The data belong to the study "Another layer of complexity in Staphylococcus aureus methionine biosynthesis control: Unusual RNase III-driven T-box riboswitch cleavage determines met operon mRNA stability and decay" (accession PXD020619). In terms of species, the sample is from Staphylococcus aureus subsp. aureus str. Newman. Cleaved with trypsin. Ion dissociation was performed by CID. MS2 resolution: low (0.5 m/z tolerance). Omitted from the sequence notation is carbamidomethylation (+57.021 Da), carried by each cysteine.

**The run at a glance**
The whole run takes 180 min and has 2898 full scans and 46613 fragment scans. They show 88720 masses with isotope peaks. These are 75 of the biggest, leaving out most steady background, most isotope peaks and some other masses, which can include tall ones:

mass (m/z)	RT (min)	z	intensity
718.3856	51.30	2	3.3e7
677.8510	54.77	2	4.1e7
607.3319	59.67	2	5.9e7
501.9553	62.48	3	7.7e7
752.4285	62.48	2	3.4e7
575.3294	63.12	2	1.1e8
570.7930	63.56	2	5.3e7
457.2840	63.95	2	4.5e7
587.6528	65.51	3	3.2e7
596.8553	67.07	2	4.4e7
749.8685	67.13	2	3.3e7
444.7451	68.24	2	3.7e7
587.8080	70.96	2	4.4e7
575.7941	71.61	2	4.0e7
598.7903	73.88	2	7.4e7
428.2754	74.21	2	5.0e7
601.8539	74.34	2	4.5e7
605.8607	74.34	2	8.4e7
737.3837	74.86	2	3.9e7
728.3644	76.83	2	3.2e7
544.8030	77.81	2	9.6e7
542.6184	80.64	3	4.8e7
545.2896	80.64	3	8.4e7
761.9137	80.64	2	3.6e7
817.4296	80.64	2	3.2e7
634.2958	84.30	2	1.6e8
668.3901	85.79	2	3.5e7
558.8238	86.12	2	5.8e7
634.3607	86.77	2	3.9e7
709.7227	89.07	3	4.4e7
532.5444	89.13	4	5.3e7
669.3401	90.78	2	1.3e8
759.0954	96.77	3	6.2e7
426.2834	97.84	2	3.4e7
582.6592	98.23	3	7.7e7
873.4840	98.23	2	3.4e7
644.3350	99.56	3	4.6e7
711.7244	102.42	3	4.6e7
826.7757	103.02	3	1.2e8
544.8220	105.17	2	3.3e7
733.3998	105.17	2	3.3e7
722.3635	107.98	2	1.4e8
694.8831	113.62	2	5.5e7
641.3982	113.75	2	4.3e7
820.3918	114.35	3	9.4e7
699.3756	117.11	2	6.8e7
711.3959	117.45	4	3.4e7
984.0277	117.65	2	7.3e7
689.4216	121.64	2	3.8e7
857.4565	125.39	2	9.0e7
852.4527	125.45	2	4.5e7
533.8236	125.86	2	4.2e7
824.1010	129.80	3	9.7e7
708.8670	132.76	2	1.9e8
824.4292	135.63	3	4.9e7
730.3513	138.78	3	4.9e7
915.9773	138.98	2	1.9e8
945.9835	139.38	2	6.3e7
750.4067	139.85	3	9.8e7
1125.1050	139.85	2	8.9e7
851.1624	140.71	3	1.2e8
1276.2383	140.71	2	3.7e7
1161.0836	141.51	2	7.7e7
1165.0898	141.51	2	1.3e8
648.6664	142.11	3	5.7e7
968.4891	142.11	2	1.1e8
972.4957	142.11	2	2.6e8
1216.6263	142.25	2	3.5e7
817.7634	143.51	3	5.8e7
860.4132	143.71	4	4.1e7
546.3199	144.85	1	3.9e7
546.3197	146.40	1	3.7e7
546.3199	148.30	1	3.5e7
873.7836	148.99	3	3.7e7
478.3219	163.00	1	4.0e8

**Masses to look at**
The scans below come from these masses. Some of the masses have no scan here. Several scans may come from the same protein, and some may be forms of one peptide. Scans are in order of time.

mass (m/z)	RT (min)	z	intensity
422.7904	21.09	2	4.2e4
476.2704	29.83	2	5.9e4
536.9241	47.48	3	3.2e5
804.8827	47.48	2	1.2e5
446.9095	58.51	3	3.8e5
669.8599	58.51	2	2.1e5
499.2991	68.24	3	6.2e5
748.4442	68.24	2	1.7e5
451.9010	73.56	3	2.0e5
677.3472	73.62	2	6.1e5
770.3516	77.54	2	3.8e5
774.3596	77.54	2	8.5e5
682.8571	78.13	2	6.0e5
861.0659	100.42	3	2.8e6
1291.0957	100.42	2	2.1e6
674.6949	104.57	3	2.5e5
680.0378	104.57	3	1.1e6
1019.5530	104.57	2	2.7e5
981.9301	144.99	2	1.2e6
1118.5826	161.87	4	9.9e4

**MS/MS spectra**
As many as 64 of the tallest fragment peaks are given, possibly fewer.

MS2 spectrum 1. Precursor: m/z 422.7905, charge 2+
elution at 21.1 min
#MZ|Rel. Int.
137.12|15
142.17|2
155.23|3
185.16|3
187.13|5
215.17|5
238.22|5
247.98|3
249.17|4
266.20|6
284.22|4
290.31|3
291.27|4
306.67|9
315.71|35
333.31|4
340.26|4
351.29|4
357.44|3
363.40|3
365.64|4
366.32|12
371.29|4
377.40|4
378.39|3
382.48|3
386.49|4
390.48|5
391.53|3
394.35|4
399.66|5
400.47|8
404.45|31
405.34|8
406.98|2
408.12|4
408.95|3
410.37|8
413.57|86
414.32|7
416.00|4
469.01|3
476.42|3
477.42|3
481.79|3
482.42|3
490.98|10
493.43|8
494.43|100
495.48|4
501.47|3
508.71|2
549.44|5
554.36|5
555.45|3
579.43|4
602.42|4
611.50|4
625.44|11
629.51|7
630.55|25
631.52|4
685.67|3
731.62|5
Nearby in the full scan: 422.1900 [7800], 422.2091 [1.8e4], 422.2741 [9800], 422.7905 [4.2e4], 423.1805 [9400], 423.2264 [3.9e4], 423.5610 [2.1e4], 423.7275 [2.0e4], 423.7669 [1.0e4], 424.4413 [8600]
Ion assignments: 494.43 [y4], 413.57 [p-H2O^2], 315.71 [y5^2], 630.55 [y5], 366.32 [y6^2], 187.13 [a2], 731.62 [y6], 215.17 [b2], 631.52 [y5 isotope], 351.29 [b3], 284.22 [y2], 333.31 [b3-H2O], 495.48 [y4 isotope], 477.42 [y4-NH3], 185.16 [y1]
Interpretation: LTK(+8)PLVR(+10)
How sure: 98%
Protein: Putative formate dehydrogenase SAV2309 (SAV2309, Q931G2) (or a close relative)

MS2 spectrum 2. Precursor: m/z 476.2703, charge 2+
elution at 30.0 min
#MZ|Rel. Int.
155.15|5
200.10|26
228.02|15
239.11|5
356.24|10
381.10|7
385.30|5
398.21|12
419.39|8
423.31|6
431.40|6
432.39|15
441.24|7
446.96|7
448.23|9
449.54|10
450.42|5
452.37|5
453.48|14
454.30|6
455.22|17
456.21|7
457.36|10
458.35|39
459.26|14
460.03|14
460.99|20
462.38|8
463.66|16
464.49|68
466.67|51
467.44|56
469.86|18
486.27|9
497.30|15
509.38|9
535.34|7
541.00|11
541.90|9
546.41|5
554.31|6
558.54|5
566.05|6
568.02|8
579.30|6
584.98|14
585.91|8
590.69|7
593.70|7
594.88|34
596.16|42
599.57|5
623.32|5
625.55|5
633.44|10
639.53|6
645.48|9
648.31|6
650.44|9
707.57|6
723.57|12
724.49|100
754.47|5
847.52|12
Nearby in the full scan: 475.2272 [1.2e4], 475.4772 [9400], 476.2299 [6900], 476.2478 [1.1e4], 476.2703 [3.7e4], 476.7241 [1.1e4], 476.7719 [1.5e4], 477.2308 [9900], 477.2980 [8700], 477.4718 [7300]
Ion assignments: 724.49 [y6], 467.44 [p-H2O^2], 596.16 [y5], 200.10 [a2], 455.22 [b4], 228.02 [b2], 497.30 [y4], 398.21 [y3], 356.24 [b3], 650.44 [b6-H2O], 419.39 [y7^2], 381.10 [y3-NH3], 579.30 [y5-NH3], 554.31 [b5], 155.15 [y1]
Interpretation: NIQVVNEK(+8)
How sure: 99%
Protein: GTP pyrophosphokinase (relA, P0A0F0)

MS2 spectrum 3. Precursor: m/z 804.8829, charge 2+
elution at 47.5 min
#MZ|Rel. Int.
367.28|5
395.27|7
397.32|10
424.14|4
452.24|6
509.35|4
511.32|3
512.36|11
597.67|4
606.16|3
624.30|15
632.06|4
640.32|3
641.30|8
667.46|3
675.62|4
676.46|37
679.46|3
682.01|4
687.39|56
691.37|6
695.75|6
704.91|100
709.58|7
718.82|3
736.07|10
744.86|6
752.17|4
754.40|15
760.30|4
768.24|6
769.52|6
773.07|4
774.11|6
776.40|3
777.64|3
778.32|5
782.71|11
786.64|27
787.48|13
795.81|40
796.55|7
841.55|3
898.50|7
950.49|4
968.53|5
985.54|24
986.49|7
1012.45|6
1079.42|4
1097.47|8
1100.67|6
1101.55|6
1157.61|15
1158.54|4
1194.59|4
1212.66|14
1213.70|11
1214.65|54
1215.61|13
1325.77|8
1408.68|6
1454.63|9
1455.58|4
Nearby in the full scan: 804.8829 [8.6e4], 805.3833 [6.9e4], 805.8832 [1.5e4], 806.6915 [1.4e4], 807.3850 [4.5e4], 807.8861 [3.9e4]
Ion assignments: 704.91 [y14^2], 1214.65 [y12], 795.81 [p-H2O^2], 676.46 [y13^2], 985.54 [y9], 624.30 [b7], 1157.61 [y11], 754.40 [y6], 1212.66 [b13], 1215.61 [y12 isotope], 1213.70 [b13 isotope], 512.36 [y4], 397.32 [y3], 1454.63 [b15], 1097.47 [b12], 1325.77 [b14], 641.30 [y5], 898.50 [y8], 395.27 [b4], 986.49 [y9 isotope], 768.24 [b9], 1100.67 [y10], 452.24 [b5], 1408.68 [y14], 367.28 [a4], 1194.59 [b13-H2O], 509.35 [b6], 1158.54 [y11 isotope], 1455.58 [b15 isotope], 950.49 [b11-H2O], 841.55 [y7]
Interpretation: TVGHGGDSGSIEDLEK(+8)
How sure: 99%
Protein: Putative formate dehydrogenase SAV2309 (SAV2309, Q931G2) (or a close relative)

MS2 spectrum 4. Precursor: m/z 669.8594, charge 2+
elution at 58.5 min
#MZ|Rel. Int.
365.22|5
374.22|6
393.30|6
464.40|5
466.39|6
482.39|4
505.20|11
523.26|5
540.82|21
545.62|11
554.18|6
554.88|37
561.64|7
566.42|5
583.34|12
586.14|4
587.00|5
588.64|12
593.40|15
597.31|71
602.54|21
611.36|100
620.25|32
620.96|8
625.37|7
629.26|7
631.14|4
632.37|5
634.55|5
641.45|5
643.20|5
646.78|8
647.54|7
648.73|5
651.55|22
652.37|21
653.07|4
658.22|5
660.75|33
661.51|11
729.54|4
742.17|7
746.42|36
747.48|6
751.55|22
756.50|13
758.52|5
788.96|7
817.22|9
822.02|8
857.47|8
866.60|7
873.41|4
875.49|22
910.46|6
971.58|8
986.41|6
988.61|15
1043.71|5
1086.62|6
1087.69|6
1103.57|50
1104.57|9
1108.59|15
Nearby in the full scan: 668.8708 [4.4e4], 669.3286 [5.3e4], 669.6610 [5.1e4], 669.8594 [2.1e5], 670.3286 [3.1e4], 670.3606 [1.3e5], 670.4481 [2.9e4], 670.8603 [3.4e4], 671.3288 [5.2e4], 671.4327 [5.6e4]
Ion assignments: 611.36 [b10^2 or y10-H2O^2], 1103.57 [y9], 554.88 [b9^2], 746.42 [y6], 660.75 [p-H2O^2], 620.25 [y10^2], 875.49 [y7], 593.40 [b5], 988.61 [y8], 1108.59 [b9], 756.50 [b6], 583.34 [y5], 1104.57 [y9 isotope], 857.47 [b7], 1086.62 [y9-NH3], 747.48 [y6 isotope], 566.42 [y5-NH3], 482.39 [y4]
Interpretation: VK(+8)DLEYTNHLV
How sure: 99%
Protein: Aldo/keto reductase family protein (NWMN_1408, A0A0H3K8Q3)

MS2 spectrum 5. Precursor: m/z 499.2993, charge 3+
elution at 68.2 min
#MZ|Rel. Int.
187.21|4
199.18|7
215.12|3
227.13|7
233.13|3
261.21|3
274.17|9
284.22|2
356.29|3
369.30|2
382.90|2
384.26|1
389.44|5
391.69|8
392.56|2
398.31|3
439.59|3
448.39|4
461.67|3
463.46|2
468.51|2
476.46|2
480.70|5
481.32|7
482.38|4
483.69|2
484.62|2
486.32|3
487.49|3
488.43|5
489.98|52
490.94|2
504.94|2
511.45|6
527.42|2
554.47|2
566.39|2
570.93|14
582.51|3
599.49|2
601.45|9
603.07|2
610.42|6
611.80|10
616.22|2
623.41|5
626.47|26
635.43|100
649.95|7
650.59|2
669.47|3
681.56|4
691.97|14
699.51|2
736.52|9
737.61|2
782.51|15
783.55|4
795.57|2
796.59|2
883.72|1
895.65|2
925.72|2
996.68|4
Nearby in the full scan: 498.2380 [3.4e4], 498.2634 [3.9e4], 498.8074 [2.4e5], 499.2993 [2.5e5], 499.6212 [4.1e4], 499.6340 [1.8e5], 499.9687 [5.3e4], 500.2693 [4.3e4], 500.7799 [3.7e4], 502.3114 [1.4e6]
Ion assignments: 635.43 [y11^2], 626.47 [y11-H2O^2], 570.93 [y10^2], 691.97 [y12^2], 611.80 [b11^2], 601.45 [y5], 274.17 [y2], 227.13 [b2], 199.18 [a2], 389.44 [y3], 488.43 [y4], 448.39 [b8^2], 356.29 [b3], 895.65 [b8], 527.42 [y9^2], 925.72 [y8], 504.94 [b9^2]
Interpretation: LLESKPVQIVDVR
How sure: 99%
Protein: Uncharacterized protein (NWMN_1650, A0A0H3K8U3)

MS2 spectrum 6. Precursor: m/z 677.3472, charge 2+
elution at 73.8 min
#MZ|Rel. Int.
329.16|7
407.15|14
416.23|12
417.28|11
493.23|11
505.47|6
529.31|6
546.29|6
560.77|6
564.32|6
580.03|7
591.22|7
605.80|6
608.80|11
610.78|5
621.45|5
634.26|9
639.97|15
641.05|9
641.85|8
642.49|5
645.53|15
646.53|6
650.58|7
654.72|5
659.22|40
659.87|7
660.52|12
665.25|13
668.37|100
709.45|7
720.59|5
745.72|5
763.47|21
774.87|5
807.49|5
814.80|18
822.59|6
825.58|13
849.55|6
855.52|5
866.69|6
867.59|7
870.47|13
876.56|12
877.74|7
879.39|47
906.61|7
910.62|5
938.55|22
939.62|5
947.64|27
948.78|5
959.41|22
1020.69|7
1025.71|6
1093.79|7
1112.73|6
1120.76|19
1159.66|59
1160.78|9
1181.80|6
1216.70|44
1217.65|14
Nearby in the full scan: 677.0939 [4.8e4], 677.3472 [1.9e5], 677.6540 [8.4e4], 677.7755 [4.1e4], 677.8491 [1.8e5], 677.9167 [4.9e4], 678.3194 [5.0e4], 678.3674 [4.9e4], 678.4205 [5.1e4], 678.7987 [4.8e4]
Ion assignments: 668.37 [p-H2O^2], 1159.66 [y11], 1216.70 [y12], 947.64 [y9], 938.55 [b9], 763.47 [y7], 1217.65 [y12 isotope], 407.15 [b4], 825.58 [b8], 876.56 [y8], 416.23 [y4], 608.80 [y12^2], 1160.78 [y11 isotope], 877.74 [y8 isotope], 329.16 [y3], 1112.73 [b11], 1025.71 [b10], 529.31 [y5], 939.62 [b9 isotope], 807.49 [b8-H2O], 948.78 [y9 isotope]
Interpretation: HGPDALSFISSSK(+8)
How sure: 99%
Protein: a variant or close relative of Putative formate dehydrogenase SAV2309 (SAV2309, Q931G2)

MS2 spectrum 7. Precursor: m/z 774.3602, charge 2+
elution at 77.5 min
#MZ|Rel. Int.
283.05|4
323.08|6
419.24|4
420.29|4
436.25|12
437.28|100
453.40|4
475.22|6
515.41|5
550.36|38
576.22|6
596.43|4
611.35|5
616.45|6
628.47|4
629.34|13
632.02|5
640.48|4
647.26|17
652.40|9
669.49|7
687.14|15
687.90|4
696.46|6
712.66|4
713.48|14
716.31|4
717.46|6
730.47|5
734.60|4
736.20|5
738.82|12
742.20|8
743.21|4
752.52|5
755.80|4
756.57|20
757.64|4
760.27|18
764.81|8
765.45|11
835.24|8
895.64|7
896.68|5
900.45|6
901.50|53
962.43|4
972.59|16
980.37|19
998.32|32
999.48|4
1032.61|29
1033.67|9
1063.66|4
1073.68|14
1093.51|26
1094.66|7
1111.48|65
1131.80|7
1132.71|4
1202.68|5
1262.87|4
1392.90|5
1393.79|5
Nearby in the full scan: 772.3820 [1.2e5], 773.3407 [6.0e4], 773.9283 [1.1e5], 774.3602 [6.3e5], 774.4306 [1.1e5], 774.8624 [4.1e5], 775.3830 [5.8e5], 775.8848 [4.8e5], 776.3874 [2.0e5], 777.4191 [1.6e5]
Ion assignments: 437.28 [y4], 1111.48 [b10], 901.50 [y8], 550.36 [y5], 998.32 [b9], 1093.51 [b10-H2O], 980.37 [b9-H2O], 760.27 [b7-H2O], 647.26 [b6], 972.59 [y9], 1073.68 [y10], 713.48 [y6], 629.34 [b6-H2O], 765.45 [p-H2O^2], 835.24 [b8], 1094.66 [b10-H2O isotope], 696.46 [y6-NH3], 475.22 [b4], 576.22 [b5], 752.52 [y7-H2O], 1202.68 [y11], 420.29 [y4-NH3], 419.24 [y4-H2O], 999.48 [b9 isotope]
Interpretation: TDEETAMGYIPNAK(+8)
How sure: 99%
Protein: Uncharacterized protein (NWMN_1650, A0A0H3K8U3)

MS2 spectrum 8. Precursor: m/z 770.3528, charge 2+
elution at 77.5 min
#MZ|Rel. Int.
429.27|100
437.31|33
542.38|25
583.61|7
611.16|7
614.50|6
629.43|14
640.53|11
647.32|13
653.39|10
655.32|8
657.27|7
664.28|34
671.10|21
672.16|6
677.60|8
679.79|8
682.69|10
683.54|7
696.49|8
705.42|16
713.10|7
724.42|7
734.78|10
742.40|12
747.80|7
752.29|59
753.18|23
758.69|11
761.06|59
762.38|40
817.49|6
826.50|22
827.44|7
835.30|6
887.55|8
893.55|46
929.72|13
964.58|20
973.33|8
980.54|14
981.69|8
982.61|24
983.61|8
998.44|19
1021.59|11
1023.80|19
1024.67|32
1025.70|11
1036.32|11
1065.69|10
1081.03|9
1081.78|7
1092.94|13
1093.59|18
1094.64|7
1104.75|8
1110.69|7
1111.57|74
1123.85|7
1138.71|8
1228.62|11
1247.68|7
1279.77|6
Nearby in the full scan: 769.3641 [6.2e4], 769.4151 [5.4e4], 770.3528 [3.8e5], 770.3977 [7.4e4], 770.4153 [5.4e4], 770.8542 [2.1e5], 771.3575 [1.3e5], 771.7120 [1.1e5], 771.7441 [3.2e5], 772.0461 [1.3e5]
Relative to scan 7, the neutral mass is about 8.01 Da lighter. The peaks in common include scan 7's b6, b8, b9 and b10. Shifted by that mass: scan 7's y4 to 429.27, y5 to 542.38, y6 to 705.42, y8 to 893.55, y9 to 964.58.
Ion assignments: 429.27 [y4], 1111.57 [b10], 761.06 [p-H2O^2], 893.55 [y8], 762.38 [y7], 542.38 [y5], 964.58 [y9], 998.44 [b9], 1093.59 [b10-H2O], 705.42 [y6], 629.43 [b6-H2O], 647.32 [b6], 1065.69 [y10], 1094.64 [b10-H2O isotope], 817.49 [b8-H2O], 835.30 [b8]
Interpretation: TDEETAMGYIPNAK
How sure: 99%
Protein: Uncharacterized protein (NWMN_1650, A0A0H3K8U3)

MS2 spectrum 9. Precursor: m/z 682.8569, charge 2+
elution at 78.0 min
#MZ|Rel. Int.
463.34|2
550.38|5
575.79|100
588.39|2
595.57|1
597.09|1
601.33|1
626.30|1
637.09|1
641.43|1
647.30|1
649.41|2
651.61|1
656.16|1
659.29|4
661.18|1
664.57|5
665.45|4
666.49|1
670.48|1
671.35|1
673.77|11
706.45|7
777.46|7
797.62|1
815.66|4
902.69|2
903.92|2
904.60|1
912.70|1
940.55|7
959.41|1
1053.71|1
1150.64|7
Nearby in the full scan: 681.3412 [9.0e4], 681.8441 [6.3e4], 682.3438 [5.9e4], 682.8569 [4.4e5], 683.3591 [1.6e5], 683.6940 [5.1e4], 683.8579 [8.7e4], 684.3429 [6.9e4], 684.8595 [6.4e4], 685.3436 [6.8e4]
Ion assignments: 575.79 [y10^2], 673.77 [p-H2O^2], 1150.64 [y10], 706.45 [y6], 777.46 [y7], 940.55 [y8], 550.38 [y4], 815.66 [b8], 588.39 [b5], 463.34 [y3], 649.41 [y5]
Interpretation: LTPLYAGVSYDR(+10)
How sure: 99%
Protein: Putative formate dehydrogenase SAV2309 (SAV2309, Q931G2) (or a close relative)

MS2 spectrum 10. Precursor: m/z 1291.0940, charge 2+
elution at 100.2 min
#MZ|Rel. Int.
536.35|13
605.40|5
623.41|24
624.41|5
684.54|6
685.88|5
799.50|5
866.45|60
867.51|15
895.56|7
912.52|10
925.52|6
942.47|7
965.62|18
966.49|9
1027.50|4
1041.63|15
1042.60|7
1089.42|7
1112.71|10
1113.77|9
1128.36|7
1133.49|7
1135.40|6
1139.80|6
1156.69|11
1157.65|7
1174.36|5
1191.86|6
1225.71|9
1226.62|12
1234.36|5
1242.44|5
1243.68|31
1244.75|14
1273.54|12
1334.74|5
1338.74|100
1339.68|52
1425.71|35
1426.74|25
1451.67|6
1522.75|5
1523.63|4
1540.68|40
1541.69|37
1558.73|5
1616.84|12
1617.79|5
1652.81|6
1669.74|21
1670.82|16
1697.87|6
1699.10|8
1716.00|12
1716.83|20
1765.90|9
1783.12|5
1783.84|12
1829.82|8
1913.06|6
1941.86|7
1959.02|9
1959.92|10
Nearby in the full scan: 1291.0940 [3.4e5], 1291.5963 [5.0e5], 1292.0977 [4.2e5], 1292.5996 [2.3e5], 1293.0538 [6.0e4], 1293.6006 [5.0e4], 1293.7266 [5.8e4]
Ion assignments: 1338.74 [y11], 866.45 [y7], 1339.68 [y11 isotope], 1540.68 [y13], 1541.69 [y13 isotope], 1425.71 [y12], 1243.68 [b11], 1426.74 [y12 isotope], 623.41 [y5], 1669.74 [y14], 965.62 [y8], 1670.82 [y14 isotope], 867.51 [y7 isotope], 1041.63 [b9], 1244.75 [b11 isotope], 536.35 [y4], 1716.00 [b15], 1616.84 [b14], 1226.62 [b11-NH3], 1156.69 [b10], 1112.71 [y9], 1959.92 [b17 isotope], 912.52 [b8], 1113.77 [y9 isotope], 1765.90 [y15-NH3], 1225.71 [b11-H2O], 966.49 [y8 isotope], 1959.02 [b17], 1829.82 [b16], 895.56 [b8-NH3], 1042.60 [b9 isotope], 1157.65 [b10 isotope], 1941.86 [b17-NH3], 1451.67 [b13-H2O], 1652.81 [y14-NH3], 1697.87 [b15-H2O], 624.41 [y5 isotope], 1522.75 [y13-H2O], 1617.79 [b14 isotope], 605.40 [y5-H2O], 799.50 [b7], 1523.63 [y13-H2O isotope]
Interpretation: VVEVNEELEDSPEFVNESPYEK
How sure: 99%
Protein: Glycine cleavage system H protein (gcvH, A6QFB6)

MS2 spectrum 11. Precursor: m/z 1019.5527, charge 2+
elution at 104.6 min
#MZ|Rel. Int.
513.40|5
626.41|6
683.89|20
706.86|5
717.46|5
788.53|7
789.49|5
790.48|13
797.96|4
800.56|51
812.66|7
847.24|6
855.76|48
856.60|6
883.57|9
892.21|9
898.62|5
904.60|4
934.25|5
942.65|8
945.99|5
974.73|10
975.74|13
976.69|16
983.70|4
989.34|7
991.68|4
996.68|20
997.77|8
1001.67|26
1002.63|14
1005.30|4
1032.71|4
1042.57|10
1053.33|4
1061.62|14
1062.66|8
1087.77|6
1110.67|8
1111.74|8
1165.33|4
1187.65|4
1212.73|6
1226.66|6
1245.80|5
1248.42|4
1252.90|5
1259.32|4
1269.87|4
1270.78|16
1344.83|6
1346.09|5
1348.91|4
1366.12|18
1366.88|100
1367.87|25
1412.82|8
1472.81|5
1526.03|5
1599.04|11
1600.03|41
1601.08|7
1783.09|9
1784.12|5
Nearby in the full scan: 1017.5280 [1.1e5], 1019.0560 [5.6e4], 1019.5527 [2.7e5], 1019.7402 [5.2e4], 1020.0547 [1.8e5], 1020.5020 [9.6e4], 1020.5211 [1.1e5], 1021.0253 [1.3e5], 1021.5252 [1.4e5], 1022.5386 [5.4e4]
Ion assignments: 1366.88 [y13], 800.56 [y15^2], 855.76 [y16-H2O^2], 1600.03 [y15], 1367.87 [y13 isotope], 683.89 [y13^2], 996.68 [y9], 1042.57 [b9], 1783.09 [b16], 883.57 [y8], 892.21 [b16^2], 942.65 [b17^2], 997.77 [y9 isotope], 1412.82 [b12], 1601.08 [y15 isotope], 812.66 [y7], 626.41 [y6], 1226.66 [b11], 1212.73 [y11], 1526.03 [b13], 1784.12 [b16 isotope], 513.40 [y5], 1348.91 [y13-H2O], 1269.87 [y12]
Interpretation: FYQPK(+8)PGTDLAWLSAVTK(+8)
How sure: 99%
Protein: Putative formate dehydrogenase SAV2309 (SAV2309, Q931G2) (or a close relative)

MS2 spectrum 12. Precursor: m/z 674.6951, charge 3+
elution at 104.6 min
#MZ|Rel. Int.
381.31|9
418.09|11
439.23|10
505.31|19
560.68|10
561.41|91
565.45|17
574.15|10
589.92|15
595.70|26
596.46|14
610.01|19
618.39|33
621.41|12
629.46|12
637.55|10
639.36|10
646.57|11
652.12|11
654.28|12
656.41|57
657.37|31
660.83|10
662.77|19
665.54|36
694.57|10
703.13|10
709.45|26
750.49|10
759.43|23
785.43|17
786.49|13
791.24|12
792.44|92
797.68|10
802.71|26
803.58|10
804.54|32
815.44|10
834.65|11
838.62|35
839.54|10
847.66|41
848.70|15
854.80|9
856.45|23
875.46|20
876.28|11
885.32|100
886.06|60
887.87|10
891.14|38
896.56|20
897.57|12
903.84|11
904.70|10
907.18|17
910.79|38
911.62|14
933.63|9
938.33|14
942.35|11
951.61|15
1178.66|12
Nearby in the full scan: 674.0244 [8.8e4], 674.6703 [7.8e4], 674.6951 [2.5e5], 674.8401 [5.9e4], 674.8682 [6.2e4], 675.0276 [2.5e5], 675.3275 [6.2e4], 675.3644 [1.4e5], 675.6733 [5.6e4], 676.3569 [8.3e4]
Ion assignments: 792.44 [y15^2], 838.62 [b15^2], 618.39 [y6], 804.54 [y7], 856.45 [y16^2], 759.43 [b13^2], 875.46 [y8], 505.31 [y5], 610.01 [b11^2], 938.33 [y17^2 or b17^2], 876.28 [y8 isotope], 418.09 [y4], 703.13 [b12^2], 439.23 [b3], 887.87 [b16^2], 381.31 [b6^2]
Interpretation: FYQPKPGTDLAWLSAVTK
How sure: 99%
Protein: Putative formate dehydrogenase SAV2309 (SAV2309, Q931G2) (or a close relative)

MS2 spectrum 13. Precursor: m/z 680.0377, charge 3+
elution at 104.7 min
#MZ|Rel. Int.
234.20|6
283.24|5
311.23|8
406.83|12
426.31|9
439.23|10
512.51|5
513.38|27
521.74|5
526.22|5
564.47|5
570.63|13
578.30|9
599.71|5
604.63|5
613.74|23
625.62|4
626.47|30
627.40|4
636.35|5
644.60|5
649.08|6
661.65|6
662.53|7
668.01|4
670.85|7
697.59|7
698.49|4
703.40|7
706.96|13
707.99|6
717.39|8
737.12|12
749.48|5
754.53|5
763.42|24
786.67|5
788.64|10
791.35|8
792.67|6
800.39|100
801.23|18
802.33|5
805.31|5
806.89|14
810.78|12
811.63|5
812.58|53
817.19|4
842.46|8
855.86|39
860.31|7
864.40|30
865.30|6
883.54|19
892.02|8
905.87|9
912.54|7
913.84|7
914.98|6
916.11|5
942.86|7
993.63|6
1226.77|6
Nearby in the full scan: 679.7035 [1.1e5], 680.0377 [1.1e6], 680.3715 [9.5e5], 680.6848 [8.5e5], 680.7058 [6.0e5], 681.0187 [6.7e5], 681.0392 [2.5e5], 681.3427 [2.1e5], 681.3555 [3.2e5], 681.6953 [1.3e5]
The same neutral mass as scan 11, at another charge and at about the same time. Shared peaks include scan 11's b11, b16^2, y5, y6, y7, y8 and y15^2.
Ion assignments: 800.39 [y15^2], 812.58 [y7], 864.40 [y16^2], 626.47 [y6], 513.38 [y5], 763.42 [b13^2], 613.74 [b11^2], 883.54 [y8], 806.89 [b14^2], 706.96 [b12^2], 406.83 [y7^2], 439.23 [b3], 578.30 [b10^2], 426.31 [y4], 311.23 [b2], 892.02 [b16^2], 842.46 [b15^2], 1226.77 [b11], 283.24 [a2], 521.74 [b9^2], 627.40 [y6 isotope]
Interpretation: FYQPK(+8)PGTDLAWLSAVTK(+8)
How sure: 99%
Protein: Putative formate dehydrogenase SAV2309 (SAV2309, Q931G2) (or a close relative)

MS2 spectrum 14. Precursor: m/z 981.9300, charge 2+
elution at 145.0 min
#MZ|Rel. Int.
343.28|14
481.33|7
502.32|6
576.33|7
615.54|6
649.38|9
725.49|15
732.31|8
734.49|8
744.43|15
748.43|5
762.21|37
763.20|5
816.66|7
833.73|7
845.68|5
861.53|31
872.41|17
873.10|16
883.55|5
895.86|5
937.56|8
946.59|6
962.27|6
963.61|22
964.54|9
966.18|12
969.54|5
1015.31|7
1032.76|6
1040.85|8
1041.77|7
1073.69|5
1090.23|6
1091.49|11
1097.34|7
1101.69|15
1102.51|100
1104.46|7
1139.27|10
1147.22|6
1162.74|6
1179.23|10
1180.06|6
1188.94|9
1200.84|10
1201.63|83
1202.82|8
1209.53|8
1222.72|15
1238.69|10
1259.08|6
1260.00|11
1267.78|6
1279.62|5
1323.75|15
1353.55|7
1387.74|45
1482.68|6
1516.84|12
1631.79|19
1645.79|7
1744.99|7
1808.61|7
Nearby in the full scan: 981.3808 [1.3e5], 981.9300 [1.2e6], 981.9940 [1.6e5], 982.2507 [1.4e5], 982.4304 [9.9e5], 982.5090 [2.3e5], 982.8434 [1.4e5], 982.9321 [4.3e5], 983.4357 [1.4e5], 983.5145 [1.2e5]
Ion assignments: 1102.51 [y8], 1201.63 [y9], 1387.74 [y10], 861.53 [b7], 1631.79 [y12], 872.41 [y6], 873.10 [y13^2], 725.49 [y5], 744.43 [b6-H2O], 1516.84 [y11], 1091.49 [b9], 1238.69 [b10], 937.56 [y14-H2O^2], 734.49 [a6], 1202.82 [y9 isotope], 1645.79 [b13], 1353.55 [b11], 481.33 [y3], 1744.99 [y13], 816.66 [y12^2], 576.33 [b5], 1482.68 [b12], 946.59 [y14^2], 969.54 [y7-H2O], 1073.69 [b9-H2O]
Interpretation: AFIDEWVDDFDEYYK(+8)
How sure: 99%
Protein: Putative formate dehydrogenase SAV2309 (SAV2309, Q931G2) (or a close relative)

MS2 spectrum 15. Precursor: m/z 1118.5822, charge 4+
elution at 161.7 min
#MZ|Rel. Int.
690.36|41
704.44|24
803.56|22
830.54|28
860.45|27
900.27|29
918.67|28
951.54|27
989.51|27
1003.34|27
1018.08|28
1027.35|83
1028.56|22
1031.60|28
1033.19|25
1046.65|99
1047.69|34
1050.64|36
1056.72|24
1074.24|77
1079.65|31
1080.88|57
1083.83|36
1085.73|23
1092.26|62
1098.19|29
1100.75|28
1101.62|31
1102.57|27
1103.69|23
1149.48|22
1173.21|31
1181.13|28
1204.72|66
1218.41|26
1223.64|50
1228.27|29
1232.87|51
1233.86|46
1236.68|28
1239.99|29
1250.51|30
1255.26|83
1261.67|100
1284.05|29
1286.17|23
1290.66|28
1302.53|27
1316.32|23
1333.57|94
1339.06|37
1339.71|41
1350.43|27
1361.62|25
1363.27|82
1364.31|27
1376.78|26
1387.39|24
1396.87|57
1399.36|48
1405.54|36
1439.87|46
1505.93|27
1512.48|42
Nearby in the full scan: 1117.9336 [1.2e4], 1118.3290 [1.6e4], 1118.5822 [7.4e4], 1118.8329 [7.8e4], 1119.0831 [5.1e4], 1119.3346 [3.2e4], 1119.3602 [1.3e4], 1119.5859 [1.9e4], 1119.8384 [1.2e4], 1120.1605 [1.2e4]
Ion assignments: no ion series assigned
Interpretation: unknown

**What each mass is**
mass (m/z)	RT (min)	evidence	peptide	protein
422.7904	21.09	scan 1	LTK(+8)PLVR(+10)	SAV2309 (or a close relative)
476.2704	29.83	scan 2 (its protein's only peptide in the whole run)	NIQVVNEK(+8)	relA (rests on one peptide)
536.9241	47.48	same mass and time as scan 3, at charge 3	TVGHGGDSGSIEDLEK(+8)	SAV2309 (or a close relative)
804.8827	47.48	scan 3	TVGHGGDSGSIEDLEK(+8)	SAV2309 (or a close relative)
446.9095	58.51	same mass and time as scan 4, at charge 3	VK(+8)DLEYTNHLV	Aldo/keto reductase family protein (A0A0H3K8Q3)
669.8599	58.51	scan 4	VK(+8)DLEYTNHLV	Aldo/keto reductase family protein (A0A0H3K8Q3)
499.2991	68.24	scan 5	LLESKPVQIVDVR	Uncharacterized protein (A0A0H3K8U3)
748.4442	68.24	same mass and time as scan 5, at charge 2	LLESKPVQIVDVR	Uncharacterized protein (A0A0H3K8U3)
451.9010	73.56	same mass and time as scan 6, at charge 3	HGPDALSFISSSK(+8)	a variant or close relative of SAV2309
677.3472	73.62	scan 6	HGPDALSFISSSK(+8)	a variant or close relative of SAV2309
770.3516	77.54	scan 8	TDEETAMGYIPNAK	Uncharacterized protein (A0A0H3K8U3)
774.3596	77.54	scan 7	TDEETAMGYIPNAK(+8)	Uncharacterized protein (A0A0H3K8U3)
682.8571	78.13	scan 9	LTPLYAGVSYDR(+10)	SAV2309 (or a close relative)
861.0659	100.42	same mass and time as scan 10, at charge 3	VVEVNEELEDSPEFVNESPYEK	gcvH
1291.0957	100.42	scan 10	VVEVNEELEDSPEFVNESPYEK	gcvH
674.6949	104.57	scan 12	FYQPKPGTDLAWLSAVTK	SAV2309 (or a close relative)
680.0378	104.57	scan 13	FYQPK(+8)PGTDLAWLSAVTK(+8)	SAV2309 (or a close relative)
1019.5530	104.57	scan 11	FYQPK(+8)PGTDLAWLSAVTK(+8)	SAV2309 (or a close relative)
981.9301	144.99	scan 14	AFIDEWVDDFDEYYK(+8)	SAV2309 (or a close relative)
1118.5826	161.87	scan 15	unassigned	-

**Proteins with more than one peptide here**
- Scans 1, 3, 6, 9, 11, 12, 13 and 14: 6 peptides of Putative formate dehydrogenase SAV2309 (SAV2309, Q931G2) or of its close relatives.
- Scans 5, 7 and 8: 2 peptides of Uncharacterized protein (NWMN_1650, A0A0H3K8U3). These scans cover residues 13-39 of its 103 residues.